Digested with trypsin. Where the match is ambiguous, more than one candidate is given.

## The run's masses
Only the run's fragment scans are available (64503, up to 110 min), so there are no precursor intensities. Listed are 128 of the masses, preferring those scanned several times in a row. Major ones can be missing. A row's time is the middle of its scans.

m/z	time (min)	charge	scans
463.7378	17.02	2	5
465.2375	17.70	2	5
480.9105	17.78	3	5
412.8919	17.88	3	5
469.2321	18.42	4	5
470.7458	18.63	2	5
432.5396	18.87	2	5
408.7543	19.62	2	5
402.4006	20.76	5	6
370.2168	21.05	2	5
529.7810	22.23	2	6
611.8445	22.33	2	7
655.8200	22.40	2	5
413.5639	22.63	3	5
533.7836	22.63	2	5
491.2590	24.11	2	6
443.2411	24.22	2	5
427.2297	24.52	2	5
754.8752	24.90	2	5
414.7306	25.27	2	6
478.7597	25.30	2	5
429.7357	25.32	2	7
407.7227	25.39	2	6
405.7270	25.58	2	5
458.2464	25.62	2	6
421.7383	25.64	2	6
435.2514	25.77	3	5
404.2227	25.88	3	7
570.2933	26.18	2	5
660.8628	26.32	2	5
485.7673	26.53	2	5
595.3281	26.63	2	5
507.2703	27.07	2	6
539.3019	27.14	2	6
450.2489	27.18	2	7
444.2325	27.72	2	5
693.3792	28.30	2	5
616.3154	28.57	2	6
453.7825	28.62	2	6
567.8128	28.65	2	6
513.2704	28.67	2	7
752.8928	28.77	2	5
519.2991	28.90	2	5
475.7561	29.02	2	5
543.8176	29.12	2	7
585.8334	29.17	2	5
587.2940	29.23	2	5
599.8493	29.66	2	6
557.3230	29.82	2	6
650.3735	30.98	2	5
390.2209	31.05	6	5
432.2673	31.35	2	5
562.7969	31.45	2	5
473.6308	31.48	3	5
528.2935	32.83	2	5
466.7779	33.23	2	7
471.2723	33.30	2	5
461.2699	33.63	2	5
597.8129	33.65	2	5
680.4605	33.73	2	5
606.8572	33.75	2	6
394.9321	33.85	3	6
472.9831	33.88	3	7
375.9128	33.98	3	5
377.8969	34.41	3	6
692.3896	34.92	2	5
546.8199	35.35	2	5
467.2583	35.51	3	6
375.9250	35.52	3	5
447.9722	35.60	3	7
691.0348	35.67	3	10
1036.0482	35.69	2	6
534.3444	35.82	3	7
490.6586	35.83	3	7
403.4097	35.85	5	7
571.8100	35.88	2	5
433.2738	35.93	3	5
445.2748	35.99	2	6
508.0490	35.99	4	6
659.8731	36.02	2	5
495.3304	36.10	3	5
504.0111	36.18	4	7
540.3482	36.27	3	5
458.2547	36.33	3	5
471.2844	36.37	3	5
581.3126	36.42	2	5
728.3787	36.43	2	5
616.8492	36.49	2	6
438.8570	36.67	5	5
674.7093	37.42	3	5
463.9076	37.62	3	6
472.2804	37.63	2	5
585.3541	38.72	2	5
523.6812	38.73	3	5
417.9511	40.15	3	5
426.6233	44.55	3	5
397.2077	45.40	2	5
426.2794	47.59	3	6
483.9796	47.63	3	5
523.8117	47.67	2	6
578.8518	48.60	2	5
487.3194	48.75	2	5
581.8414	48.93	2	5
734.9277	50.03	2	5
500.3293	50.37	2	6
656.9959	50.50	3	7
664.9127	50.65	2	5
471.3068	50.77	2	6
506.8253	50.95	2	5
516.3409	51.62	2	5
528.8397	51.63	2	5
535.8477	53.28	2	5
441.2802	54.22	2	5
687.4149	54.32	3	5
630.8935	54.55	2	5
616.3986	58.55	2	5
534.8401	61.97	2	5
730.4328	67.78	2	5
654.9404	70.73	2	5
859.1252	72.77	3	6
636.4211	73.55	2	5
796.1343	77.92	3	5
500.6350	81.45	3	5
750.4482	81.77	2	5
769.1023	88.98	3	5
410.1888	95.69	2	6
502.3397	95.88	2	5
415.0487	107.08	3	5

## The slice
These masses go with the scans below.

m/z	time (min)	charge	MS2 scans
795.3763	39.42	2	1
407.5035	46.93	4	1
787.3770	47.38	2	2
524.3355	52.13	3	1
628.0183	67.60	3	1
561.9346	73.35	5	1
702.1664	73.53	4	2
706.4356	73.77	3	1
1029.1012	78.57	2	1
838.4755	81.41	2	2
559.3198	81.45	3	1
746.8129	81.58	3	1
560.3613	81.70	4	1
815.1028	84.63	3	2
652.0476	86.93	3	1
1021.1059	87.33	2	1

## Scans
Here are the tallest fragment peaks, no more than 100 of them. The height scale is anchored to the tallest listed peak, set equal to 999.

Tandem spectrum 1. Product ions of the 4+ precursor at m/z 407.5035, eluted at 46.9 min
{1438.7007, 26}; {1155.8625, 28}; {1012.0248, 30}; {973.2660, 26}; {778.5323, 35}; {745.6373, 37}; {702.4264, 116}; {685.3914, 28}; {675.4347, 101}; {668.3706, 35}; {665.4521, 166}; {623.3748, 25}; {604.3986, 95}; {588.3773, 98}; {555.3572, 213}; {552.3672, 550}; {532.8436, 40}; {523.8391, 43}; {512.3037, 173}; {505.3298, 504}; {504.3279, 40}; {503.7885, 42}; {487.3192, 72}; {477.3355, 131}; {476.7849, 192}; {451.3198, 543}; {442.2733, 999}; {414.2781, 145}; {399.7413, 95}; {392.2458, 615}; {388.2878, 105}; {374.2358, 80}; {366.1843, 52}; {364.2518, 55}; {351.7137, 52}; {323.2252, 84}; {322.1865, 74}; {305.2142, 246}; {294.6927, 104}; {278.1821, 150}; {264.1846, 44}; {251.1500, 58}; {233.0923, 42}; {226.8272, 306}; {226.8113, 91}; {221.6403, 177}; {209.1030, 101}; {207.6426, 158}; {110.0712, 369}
Ranked matches:
- (+304.21)-SIVAHLNHK(+304.21) (99%)
Ion assignments: 392.2458 = b1 | 451.3198 = y1 | 505.3298 = b2 | 110.0712 = Imm-H | 305.2142 = cleaved tag | 476.7849 = y5++ | 512.3037 = y6++ | 477.3355 = a2 | 702.4264 = y3 | 294.6927 = y2++ | 209.1030 = AH internal | 675.4347 = b4 | 588.3773 = y2 | 604.3986 = b3 | 399.7413 = y4-NH3++ | 322.1865 = AHL internal | 487.3192 = b2-H2O | 251.1500 = HL internal | 364.2518 = a1 | 351.7137 = y3++ | 503.7885 = y6-NH3++ | 685.3914 = y3-NH3

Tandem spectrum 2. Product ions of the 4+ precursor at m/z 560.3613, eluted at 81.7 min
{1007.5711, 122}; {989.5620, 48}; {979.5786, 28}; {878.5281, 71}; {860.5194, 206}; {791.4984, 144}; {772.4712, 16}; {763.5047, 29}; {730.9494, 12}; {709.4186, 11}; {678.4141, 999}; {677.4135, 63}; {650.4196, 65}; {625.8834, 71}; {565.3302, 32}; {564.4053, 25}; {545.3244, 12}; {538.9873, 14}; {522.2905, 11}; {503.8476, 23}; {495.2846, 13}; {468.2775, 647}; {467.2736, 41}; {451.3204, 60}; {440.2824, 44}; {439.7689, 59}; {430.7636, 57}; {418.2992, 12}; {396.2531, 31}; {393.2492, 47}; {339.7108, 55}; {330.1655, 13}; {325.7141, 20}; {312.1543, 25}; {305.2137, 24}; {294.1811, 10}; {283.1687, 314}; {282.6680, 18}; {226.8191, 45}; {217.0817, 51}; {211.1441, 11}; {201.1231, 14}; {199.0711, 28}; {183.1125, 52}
Ranked matches:
- (+304.21)-LGVK(+304.21)DEPLTLLK(+304.21) (90%)
Ion assignments: 625.8834 = b6++ | 451.3204 = y1 | 564.4053 = y2 | 305.2137 = cleaved tag | 503.8476 = b4++ | 772.4712 = b9-H2O++ | 730.9494 = b8++ | 418.2992 = b1

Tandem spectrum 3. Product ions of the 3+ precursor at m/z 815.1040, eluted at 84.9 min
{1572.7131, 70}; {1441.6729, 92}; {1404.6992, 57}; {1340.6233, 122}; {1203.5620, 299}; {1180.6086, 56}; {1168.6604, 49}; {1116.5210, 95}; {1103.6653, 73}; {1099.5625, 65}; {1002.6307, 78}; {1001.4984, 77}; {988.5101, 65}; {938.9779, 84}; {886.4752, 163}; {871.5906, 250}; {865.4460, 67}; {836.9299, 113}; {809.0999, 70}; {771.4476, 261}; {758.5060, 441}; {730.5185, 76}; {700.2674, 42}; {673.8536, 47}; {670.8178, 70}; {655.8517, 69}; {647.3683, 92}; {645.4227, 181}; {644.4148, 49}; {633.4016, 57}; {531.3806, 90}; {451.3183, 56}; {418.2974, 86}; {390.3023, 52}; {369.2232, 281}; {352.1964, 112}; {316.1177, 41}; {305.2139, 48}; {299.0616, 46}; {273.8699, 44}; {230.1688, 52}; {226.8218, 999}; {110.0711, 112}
Ranked matches:
- (+304.21)-LIGGLIMTHSDDN(+0.98)GFVVPPR (99%)
Ion assignments: 758.5060 = b5 | 1203.5620 = y11 | 369.2232 = y3 | 771.4476 = y7 | 871.5906 = b6 | 645.4227 = b4 | 886.4752 = y8 | 1340.6233 = y12 | 836.9299 = b13++ | 110.0711 = Imm-H | 352.1964 = y3-NH3 | 1116.5210 = y10 | 1441.6729 = y13 | 531.3806 = b2 | 418.2974 = b1 | 938.9779 = b15++ | 1002.6307 = b7 | 1001.4984 = y9 | 1103.6653 = b8 | 809.0999 = parent-H2O+++ | 670.8178 = y12++ | 1572.7131 = y14 | 865.4460 = b14++ | 988.5101 = b16++ | 390.3023 = a1 | 305.2139 = cleaved tag

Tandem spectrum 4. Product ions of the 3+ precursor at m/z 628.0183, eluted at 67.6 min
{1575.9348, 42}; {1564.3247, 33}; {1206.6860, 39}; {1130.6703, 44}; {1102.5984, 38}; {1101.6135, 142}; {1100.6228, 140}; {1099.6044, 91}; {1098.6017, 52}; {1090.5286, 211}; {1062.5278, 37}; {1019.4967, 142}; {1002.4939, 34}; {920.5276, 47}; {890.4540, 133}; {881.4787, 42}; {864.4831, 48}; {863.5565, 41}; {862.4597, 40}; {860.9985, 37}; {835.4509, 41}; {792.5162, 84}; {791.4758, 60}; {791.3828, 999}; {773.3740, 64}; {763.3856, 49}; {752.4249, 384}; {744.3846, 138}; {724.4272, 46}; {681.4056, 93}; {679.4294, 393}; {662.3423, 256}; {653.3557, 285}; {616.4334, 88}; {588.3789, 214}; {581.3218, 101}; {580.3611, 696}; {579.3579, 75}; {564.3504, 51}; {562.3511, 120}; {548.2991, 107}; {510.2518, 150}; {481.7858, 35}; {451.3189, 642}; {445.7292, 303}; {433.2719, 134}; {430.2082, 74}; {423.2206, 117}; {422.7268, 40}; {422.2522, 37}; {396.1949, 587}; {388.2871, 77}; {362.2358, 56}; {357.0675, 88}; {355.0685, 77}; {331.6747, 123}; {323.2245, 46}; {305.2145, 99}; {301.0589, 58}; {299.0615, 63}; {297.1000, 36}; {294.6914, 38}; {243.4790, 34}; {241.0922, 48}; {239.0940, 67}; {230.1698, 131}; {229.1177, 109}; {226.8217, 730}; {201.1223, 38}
Ranked matches:
- (+304.21)-GAN(+0.98)NEVEALVEK(+304.21) (95%)
Ion assignments: 791.3828 = b5 | 580.3611 = y2 | 451.3189 = y1 | 679.4294 = y3 | 662.3423 = b4 | 1090.5286 = b8 | 1019.4967 = b7 | 433.2719 = b2 | 890.4540 = b6 | 562.3511 = y2-H2O | 229.1177 = EV internal | 548.2991 = b3 | 305.2145 = cleaved tag | 792.5162 = y4 | 773.3740 = b5-H2O | 362.2358 = b1 | 763.3856 = a5 | 863.5565 = y5 | 862.4597 = a6 | 201.1223 = EV-CO internal

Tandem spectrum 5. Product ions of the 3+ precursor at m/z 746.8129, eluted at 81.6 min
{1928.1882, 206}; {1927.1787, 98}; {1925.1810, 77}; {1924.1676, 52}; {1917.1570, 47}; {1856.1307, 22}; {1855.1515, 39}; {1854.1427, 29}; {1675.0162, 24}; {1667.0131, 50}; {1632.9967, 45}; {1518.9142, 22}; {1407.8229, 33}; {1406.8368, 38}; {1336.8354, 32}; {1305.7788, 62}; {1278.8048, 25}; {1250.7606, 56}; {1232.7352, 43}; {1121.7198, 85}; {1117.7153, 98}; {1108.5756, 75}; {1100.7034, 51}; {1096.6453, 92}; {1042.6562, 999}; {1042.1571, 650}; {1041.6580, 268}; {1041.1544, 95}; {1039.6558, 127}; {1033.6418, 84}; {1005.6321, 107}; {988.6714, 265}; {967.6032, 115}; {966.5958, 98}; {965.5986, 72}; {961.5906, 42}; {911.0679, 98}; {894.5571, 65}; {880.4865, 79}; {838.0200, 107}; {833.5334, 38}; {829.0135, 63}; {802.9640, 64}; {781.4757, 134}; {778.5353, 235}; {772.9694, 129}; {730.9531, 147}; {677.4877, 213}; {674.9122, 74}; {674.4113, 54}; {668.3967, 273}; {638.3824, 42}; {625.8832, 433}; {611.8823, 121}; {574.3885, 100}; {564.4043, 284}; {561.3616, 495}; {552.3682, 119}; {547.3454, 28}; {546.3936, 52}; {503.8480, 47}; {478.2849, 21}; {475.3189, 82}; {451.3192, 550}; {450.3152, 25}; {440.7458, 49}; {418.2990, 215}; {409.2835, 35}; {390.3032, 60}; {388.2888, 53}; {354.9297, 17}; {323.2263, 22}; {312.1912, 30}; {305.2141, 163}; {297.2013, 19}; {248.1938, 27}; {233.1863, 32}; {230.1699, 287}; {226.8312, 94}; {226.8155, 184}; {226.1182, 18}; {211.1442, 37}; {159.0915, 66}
The same neutral mass as scan 2, at another charge and at about the same time. Recurring here: that scan's b1, b4++, b6++, b8++, y1 and y2.
Ranked matches:
- (+304.21)-LGVK(+304.21)DEPLTLLK(+304.21) (99%)
Ion assignments: 451.3192 = y1 | 561.3616 = b5++ | 625.8832 = b6++ | 564.4043 = y2 | 988.6714 = y6 | 778.5353 = y4 | 418.2990 = b1 | 677.4877 = y3 | 305.2141 = cleaved tag | 730.9531 = b8++ | 781.4757 = b9++ | 772.9694 = b9-NH3++ | 838.0200 = b10++ | 574.3885 = b3 | 1117.7153 = y7 | 911.0679 = y11++ | 1121.7198 = b5 | 475.3189 = b2 | 674.9122 = b7++ isotope | 894.5571 = b11++ | 829.0135 = b10-H2O++ | 390.3032 = a1 | 1250.7606 = b6 | 674.4113 = b7++ | 546.3936 = a3 | 503.8480 = b4++ | 1232.7352 = y8 | 211.1442 = PL internal | 312.1912 = PLT internal | 1675.0162 = b10

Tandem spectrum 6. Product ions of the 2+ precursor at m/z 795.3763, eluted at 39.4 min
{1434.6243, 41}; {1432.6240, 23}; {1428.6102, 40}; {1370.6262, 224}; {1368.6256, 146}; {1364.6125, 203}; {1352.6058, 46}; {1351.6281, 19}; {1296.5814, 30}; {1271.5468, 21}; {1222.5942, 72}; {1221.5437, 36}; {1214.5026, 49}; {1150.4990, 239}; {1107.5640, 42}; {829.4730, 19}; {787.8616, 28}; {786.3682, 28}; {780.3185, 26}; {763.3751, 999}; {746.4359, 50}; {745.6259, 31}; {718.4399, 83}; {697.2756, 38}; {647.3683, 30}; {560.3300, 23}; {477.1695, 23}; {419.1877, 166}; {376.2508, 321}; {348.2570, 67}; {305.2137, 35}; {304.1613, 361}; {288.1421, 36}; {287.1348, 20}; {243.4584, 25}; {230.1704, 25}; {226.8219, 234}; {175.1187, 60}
Ranked matches:
- (+304.21)-APSSVM(+15.99)YDDER (99%)
Ion assignments: 763.3751 = parent-CH4SO++ | 304.1613 = y2 | 376.2508 = b1 | 1150.4990 = y10-CH4SO | 419.1877 = y3 | 718.4399 = a5 | 1222.5942 = b9-CH4SO | 348.2570 = a1 | 175.1187 = y1 | 746.4359 = b5 | 1214.5026 = y10 | 1107.5640 = b8-CH4SO | 697.2756 = y5 | 305.2137 = cleaved tag | 647.3683 = b4 | 786.3682 = parent-H2O++ | 780.3185 = y6-CH4SO | 560.3300 = b3 | 287.1348 = y2-NH3 | 1351.6281 = b10-CH4SO | 829.4730 = b6-CH4SO

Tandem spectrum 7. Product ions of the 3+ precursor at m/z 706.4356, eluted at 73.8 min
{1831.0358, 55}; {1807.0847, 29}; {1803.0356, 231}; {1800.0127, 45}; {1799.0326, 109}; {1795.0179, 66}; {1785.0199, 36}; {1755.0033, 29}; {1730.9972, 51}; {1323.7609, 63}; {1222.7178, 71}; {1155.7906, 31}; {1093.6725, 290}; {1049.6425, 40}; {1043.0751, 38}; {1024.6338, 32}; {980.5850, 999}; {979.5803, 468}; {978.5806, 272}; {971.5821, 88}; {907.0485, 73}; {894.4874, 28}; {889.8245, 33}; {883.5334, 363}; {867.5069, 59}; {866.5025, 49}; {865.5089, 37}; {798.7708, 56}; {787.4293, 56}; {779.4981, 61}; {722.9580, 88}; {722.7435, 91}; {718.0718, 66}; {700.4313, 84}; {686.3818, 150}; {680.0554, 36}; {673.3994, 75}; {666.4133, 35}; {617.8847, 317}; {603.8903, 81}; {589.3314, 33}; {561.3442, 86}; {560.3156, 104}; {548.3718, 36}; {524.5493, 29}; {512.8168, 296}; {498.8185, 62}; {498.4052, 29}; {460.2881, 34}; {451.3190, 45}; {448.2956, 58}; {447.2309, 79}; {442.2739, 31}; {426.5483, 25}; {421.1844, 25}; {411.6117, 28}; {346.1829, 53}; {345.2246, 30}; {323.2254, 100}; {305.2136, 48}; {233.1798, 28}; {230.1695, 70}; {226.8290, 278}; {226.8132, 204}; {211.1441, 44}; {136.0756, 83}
Ranked matches:
- (+304.21)-GK(+304.21)TQ(+0.98)PLPILITGGGR (99%)
Ion assignments: 883.5334 = y9 | 617.8847 = b6++ | 512.8168 = b4++ | 1093.6725 = y11 | 560.3156 = y6 | 722.9580 = b8++ | 561.3442 = b5++ | 700.4313 = parent-H2O+++ | 447.2309 = y5 | 673.3994 = y7 | 1222.7178 = y12 | 1323.7609 = y13 | 498.8185 = y10++ | 779.4981 = b9++ | 448.2956 = b3++ | 346.1829 = y4 | 866.5025 = y9-NH3 | 305.2136 = cleaved tag | 211.1441 = PL internal | 666.4133 = b7++ | 1024.6338 = b4 | 442.2739 = y9++

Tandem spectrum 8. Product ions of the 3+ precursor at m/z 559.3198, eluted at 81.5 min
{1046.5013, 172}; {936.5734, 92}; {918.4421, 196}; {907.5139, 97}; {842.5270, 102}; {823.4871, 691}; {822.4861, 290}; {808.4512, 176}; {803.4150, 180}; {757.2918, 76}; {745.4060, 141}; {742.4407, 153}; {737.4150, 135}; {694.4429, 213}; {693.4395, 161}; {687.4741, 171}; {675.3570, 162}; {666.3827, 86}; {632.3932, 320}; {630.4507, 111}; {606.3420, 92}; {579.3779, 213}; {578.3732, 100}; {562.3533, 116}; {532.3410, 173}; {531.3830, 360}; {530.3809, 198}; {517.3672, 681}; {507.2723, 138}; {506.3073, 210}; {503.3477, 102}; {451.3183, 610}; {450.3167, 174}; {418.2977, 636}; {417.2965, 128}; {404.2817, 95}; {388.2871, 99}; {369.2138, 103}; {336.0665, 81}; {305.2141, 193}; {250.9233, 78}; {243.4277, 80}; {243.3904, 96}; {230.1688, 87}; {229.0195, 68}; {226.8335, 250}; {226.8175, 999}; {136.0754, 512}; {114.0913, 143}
Ranked matches:
- (+304.21)-LVIGADGANSWLR (99%)
Ion assignments: 517.3672 = b2 | 418.2977 = b1 | 918.4421 = y8 | 305.2141 = cleaved tag | 803.4150 = y7 | 1046.5013 = y10 | 687.4741 = b4 | 675.3570 = y5 | 630.4507 = b3

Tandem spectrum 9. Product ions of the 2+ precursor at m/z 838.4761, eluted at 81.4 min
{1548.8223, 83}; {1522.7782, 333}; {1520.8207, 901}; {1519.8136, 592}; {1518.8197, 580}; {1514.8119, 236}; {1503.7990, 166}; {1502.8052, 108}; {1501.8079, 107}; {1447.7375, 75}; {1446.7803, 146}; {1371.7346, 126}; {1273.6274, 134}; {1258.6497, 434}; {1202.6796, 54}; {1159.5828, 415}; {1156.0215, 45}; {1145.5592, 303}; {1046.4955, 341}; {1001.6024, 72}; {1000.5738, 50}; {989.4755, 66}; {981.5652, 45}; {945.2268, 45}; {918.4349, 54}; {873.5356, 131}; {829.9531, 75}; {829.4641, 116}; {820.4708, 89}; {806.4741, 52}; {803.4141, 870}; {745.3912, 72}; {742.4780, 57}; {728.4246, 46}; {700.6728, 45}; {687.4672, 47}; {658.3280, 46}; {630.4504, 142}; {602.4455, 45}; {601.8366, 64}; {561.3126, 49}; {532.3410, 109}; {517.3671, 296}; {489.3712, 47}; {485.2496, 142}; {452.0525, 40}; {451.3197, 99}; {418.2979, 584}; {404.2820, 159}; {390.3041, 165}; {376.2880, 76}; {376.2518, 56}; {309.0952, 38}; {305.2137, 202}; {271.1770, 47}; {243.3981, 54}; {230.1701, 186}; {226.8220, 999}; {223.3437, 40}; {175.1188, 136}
Same neutral mass as scan 8, at another charge and at about the same time. Recurring here: that scan's b1, b2, b3, b4, y7, y8 and y10.
Ranked matches:
- (+304.21)-LVIGADGANSWLR (99%)
Ion assignments: 803.4141 = y7 | 418.2979 = b1 | 1258.6497 = y12 | 1159.5828 = y11 | 1046.4955 = y10 | 517.3671 = b2 | 305.2137 = cleaved tag | 390.3041 = a1 | 630.4504 = b3 | 175.1188 = y1 | 873.5356 = b6 | 1371.7346 = b11-NH3 | 829.4641 = parent-H2O++ | 829.9531 = parent-NH3++ | 1001.6024 = b8 | 989.4755 = y9 | 1202.6796 = b10 | 918.4349 = y8 | 561.3126 = y4 | 687.4672 = b4 | 271.1770 = y2-NH3 | 489.3712 = a2 | 658.3280 = y5-NH3

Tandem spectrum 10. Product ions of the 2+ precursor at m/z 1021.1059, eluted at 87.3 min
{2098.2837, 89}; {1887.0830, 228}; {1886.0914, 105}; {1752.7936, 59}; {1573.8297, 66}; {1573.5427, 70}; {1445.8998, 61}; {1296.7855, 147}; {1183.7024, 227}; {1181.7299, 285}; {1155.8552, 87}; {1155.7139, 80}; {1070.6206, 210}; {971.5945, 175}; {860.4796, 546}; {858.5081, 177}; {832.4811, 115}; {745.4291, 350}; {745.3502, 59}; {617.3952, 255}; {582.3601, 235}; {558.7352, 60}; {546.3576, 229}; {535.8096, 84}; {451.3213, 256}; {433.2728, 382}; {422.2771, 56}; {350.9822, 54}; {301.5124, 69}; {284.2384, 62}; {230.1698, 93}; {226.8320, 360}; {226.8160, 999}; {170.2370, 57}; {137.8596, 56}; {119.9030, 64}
Ranked matches:
- (+304.21)-QIAENPILLYMK(+304.21) (99%)
Ion assignments: 860.4796 = b5 | 433.2728 = b1 | 745.4291 = y3 | 1181.7299 = y7 | 451.3213 = y1 | 617.3952 = b3 | 582.3601 = y2 | 546.3576 = b2 | 1183.7024 = b8 | 1070.6206 = b7 | 858.5081 = y4 | 971.5945 = y5 | 1296.7855 = b9 | 832.4811 = a5 | 1155.7139 = a8

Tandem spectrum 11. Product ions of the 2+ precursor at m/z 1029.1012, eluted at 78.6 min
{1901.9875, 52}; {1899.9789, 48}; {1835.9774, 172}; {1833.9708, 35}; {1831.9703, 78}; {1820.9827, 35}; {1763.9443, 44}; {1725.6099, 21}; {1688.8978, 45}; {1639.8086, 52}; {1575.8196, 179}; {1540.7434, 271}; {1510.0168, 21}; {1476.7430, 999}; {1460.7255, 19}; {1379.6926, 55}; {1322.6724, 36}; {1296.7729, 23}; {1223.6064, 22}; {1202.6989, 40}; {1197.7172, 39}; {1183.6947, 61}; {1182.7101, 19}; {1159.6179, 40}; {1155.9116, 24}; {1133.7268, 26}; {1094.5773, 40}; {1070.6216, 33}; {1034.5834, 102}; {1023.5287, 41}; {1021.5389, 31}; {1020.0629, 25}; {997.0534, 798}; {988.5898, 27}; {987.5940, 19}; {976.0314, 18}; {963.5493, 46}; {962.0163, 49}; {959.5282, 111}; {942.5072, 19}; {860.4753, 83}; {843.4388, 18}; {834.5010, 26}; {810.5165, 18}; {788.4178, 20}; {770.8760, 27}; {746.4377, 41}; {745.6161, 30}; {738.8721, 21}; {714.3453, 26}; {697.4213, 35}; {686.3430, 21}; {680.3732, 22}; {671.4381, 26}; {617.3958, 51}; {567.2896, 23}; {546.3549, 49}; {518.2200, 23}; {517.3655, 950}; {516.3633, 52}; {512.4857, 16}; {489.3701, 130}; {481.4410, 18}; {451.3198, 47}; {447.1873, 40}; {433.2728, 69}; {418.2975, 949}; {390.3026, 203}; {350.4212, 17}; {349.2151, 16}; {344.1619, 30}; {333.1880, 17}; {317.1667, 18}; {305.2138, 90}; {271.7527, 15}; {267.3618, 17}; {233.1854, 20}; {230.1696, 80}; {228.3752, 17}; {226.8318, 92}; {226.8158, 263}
Compared with scan 10, this peptide measures about 15.99 Da heavier. Shared peaks include scan 10's b1, b2, b3, b5, b7, b8, b9 and y1. Moved by the same mass: scan 10's y5 to 987.5940, y7 to 1197.7172.
Ranked matches:
- (+304.21)-QIAENPILLYM(+15.99)K(+304.21) (90%)
Ion assignments: 305.2138 = cleaved tag | 860.4753 = b5 | 433.2728 = b1 | 1183.6947 = b8 | 617.3958 = b3 | 546.3549 = b2 | 451.3198 = y1 | 746.4377 = b4 | 1197.7172 = y7 | 697.4213 = y3-CH4SO | 1070.6216 = b7 | 1133.7268 = y7-CH4SO | 1296.7729 = b9 | 987.5940 = y5 | 843.4388 = b5-NH3

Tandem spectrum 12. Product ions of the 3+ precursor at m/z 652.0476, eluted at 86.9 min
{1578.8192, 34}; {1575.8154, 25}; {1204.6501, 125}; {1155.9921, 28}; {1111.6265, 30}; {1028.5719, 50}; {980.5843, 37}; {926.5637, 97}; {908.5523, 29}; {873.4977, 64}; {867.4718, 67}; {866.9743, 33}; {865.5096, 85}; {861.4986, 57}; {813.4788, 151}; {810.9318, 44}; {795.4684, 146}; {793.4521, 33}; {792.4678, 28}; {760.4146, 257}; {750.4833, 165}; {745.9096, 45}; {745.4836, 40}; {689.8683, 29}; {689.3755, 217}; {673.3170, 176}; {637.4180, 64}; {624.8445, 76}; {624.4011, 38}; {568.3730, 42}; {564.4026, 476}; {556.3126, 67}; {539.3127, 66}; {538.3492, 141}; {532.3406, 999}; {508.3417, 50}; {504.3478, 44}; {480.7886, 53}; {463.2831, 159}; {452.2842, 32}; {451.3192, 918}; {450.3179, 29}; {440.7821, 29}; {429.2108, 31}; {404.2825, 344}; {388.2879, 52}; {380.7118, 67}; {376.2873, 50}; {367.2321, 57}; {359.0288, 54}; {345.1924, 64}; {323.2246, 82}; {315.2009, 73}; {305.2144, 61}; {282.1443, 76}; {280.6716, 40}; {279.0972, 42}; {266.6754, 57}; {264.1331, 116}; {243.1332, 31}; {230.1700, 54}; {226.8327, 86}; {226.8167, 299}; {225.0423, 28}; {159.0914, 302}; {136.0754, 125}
Ranked matches:
- (+304.21)-VQPPSIYDWIK(+304.21) (99%)
Ion assignments: 532.3406 = b2 | 451.3192 = y1 | 564.4026 = y2 | 404.2825 = b1 | 159.0914 = Imm-W | 673.3170 = PPSIYD internal | 750.4833 = y3 | 813.4788 = b5 | 795.4684 = b5-H2O | 1204.6501 = b8 | 136.0754 = Imm-Y | 264.1331 = PPS-H2O internal | 926.5637 = b6 | 865.5096 = y4 | 282.1443 = PPS internal | 305.2144 = cleaved tag | 367.2321 = y3-NH3++ | 1028.5719 = y5 | 376.2873 = a1 | 504.3478 = a2 | 279.0972 = YD internal | 908.5523 = b6-H2O

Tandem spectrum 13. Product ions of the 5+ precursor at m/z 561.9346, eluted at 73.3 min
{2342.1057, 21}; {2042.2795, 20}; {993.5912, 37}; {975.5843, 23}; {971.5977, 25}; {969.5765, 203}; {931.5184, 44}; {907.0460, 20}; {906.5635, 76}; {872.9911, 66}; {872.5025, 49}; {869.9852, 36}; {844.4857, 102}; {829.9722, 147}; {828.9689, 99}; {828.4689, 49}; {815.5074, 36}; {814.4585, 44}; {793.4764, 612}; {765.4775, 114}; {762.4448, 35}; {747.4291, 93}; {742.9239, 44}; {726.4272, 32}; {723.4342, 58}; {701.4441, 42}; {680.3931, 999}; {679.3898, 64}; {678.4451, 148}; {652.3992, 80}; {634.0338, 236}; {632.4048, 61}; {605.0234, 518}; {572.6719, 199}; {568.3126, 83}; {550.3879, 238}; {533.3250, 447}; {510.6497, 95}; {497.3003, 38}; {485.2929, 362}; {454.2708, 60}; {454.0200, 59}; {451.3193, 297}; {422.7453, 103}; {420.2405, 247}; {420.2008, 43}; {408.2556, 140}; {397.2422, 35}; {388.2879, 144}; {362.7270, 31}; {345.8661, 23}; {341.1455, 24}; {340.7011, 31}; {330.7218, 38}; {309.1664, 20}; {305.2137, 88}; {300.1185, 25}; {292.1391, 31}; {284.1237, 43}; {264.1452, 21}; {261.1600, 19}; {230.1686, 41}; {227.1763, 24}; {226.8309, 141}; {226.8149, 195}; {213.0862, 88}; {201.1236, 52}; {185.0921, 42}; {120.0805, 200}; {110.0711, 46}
Ranked matches:
- (+304.21)-DIFLLSPDAGAK(+304.21)PGHQVK(+304.21) (99%)
Ion assignments: 680.3931 = b3 | 793.4764 = b4 | 605.0234 = y12+++ | 533.3250 = b2 | 485.2929 = y6++ | 451.3193 = y1 | 420.2405 = b1 | 550.3879 = y2 | 634.0338 = y13+++ | 969.5765 = y6 | 120.0805 = Imm-F | 572.6719 = y11+++ | 678.4451 = y3 | 408.2556 = y4++ | 765.4775 = y9++ | 844.4857 = PDAGAK(+304.21) internal | 510.6497 = y9+++ | 305.2137 = cleaved tag | 213.0862 = PD internal | 652.3992 = a3 | 906.5635 = b5 | 632.4048 = AGAK(+304.21) internal | 201.1236 = LS internal | 110.0711 = Imm-H | 284.1237 = PDA internal | 420.2008 = PGHQ internal | 185.0921 = SP internal | 701.4441 = y7++ | 993.5912 = b6 | 815.5074 = y4 | 292.1391 = PGH internal | 300.1185 = SPD internal | 227.1763 = LL internal | 341.1455 = PDAG internal | 975.5843 = b6-H2O | 261.1600 = IF internal

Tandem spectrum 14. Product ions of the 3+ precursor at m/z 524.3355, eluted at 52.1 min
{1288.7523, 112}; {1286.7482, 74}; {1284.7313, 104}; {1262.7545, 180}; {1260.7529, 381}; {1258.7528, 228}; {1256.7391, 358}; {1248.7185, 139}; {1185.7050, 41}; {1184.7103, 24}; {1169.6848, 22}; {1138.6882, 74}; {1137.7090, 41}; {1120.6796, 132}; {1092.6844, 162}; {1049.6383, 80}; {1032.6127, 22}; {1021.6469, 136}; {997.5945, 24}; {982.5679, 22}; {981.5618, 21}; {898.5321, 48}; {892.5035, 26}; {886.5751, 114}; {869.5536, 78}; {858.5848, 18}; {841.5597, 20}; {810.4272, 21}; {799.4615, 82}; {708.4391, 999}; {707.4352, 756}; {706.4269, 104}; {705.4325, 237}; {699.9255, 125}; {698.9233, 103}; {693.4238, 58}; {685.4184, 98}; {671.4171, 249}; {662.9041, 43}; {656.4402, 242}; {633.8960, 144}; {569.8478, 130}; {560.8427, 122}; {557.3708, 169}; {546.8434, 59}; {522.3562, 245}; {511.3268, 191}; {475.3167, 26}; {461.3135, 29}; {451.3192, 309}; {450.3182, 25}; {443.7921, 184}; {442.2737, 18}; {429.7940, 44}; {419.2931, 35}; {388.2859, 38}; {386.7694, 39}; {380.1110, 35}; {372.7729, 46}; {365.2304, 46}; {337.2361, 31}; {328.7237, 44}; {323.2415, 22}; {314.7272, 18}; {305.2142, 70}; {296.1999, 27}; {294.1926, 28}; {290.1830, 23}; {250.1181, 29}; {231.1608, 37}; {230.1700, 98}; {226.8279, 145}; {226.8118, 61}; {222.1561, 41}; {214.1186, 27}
Ranked matches:
- (+304.21)-RIVVNYAK(+304.21) (99%)
Ion assignments: 451.3192 = y1 | 522.3562 = y2 | 656.4402 = b3-NH3 | 443.7921 = b5++ | 557.3708 = b2-NH3 | 1092.6844 = a7 | 1021.6469 = a6 | 1120.6796 = b7 | 560.8427 = b7++ | 886.5751 = b5 | 685.4184 = y3 | 799.4615 = y4 | 1049.6383 = b6 | 869.5536 = b5-NH3 | 305.2142 = cleaved tag | 898.5321 = y5 | 328.7237 = b3-NH3++ | 386.7694 = b4++ | 231.1608 = b1++ | 337.2361 = b3++ | 461.3135 = b1 | 997.5945 = y6 | 1032.6127 = b6-NH3 | 858.5848 = a5

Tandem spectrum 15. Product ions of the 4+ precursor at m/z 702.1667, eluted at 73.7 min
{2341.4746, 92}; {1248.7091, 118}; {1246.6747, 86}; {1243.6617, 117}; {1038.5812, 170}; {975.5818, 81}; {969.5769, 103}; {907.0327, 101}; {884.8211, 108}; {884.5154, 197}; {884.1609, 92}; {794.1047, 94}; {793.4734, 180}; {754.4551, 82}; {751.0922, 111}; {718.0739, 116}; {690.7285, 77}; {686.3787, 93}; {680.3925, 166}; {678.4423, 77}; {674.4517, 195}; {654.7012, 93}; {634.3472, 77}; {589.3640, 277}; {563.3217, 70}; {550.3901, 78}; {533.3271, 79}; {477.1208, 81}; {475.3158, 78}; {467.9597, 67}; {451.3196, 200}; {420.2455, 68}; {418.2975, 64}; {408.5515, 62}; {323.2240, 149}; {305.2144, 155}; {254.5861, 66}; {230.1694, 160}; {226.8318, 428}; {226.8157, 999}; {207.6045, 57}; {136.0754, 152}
The same neutral mass as scan 13, in a different charge state and at about the same time. Recurring here: that scan's b1, b2, b3, b4, y1, y2, y3 and y6.
Ranked matches:
- (+304.21)-DIFLLSPDAGAK(+304.21)PGHQVK(+304.21) (99%)
Ion assignments: 451.3196 = y1 | 793.4734 = b4 | 680.3925 = b3 | 305.2144 = cleaved tag | 969.5769 = y6 | 907.0327 = y12++ | 975.5818 = b6-H2O | 533.3271 = b2 | 550.3901 = y2 | 678.4423 = y3 | 420.2455 = b1 | 467.9597 = y7+++

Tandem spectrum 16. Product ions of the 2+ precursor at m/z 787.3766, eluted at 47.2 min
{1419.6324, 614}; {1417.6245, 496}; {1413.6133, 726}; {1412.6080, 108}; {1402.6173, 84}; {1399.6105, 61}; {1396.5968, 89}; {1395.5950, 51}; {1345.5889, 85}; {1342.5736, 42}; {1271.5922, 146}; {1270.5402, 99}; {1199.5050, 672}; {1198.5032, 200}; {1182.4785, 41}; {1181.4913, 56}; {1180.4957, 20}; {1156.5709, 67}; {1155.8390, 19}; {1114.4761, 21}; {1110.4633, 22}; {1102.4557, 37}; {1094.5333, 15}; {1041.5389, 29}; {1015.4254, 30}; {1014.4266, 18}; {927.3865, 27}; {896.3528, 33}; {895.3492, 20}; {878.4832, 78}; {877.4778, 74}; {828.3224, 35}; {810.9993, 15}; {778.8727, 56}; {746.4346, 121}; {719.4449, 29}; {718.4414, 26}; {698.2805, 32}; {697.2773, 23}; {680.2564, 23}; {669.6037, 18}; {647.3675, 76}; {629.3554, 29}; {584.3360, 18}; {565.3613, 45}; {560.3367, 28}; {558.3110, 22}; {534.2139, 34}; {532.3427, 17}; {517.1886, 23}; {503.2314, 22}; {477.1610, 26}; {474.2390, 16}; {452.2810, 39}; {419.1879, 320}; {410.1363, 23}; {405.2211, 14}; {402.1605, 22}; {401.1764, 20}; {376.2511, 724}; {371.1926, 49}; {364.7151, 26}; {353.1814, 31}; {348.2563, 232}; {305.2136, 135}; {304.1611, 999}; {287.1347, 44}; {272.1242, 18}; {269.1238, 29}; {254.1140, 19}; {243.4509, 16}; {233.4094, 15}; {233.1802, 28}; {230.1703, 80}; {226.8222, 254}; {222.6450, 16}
Compared with scan 6, the neutral mass is about 16.00 Da lighter. Recurring here: scan 6's b1, b3, b4, b5, y2, y3 and y5. Moved by the same mass: that scan's y10 to 1198.5032.
Ranked matches:
- (+304.21)-APSSVMYDDER (99%)
Ion assignments: 304.1611 = y2 | 376.2511 = b1 | 419.1879 = y3 | 348.2563 = a1 | 1198.5032 = y10 | 305.2136 = cleaved tag | 746.4346 = b5 | 878.4832 = b6 isotope | 647.3675 = b4 | 877.4778 = b6 | 371.1926 = PSSV internal | 287.1347 = y2-NH3 | 828.3224 = y6 | 534.2139 = y4 | 629.3554 = b4-H2O | 560.3367 = b3 | 927.3865 = y7 | 718.4414 = a5 | 410.1363 = MYD internal | 680.2564 = y5-NH3 | 697.2773 = y5 | 517.1886 = y4-NH3 | 402.1605 = y3-NH3 | 401.1764 = y3-H2O | 1180.4957 = y10-H2O | 254.1140 = PSS-H2O internal | 1014.4266 = y8 | 272.1242 = PSS internal | 532.3427 = a3

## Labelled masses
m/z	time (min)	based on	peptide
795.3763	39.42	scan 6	(+304.21)-APSSVM(+15.99)YDDER
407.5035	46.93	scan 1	(+304.21)-SIVAHLNHK(+304.21)
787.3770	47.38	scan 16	(+304.21)-APSSVMYDDER
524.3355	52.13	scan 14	(+304.21)-RIVVNYAK(+304.21)
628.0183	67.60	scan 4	(+304.21)-GAN(+0.98)NEVEALVEK(+304.21)
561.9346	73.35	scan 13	(+304.21)-DIFLLSPDAGAK(+304.21)PGHQVK(+304.21)
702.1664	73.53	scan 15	(+304.21)-DIFLLSPDAGAK(+304.21)PGHQVK(+304.21)
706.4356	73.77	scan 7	(+304.21)-GK(+304.21)TQ(+0.98)PLPILITGGGR
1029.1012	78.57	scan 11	(+304.21)-QIAENPILLYM(+15.99)K(+304.21)
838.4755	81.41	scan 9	(+304.21)-LVIGADGANSWLR
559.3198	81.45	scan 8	(+304.21)-LVIGADGANSWLR
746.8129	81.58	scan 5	(+304.21)-LGVK(+304.21)DEPLTLLK(+304.21)
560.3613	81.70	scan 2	(+304.21)-LGVK(+304.21)DEPLTLLK(+304.21)
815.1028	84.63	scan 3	(+304.21)-LIGGLIMTHSDDN(+0.98)GFVVPPR
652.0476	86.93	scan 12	(+304.21)-VQPPSIYDWIK(+304.21)
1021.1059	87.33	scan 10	(+304.21)-QIAENPILLYMK(+304.21)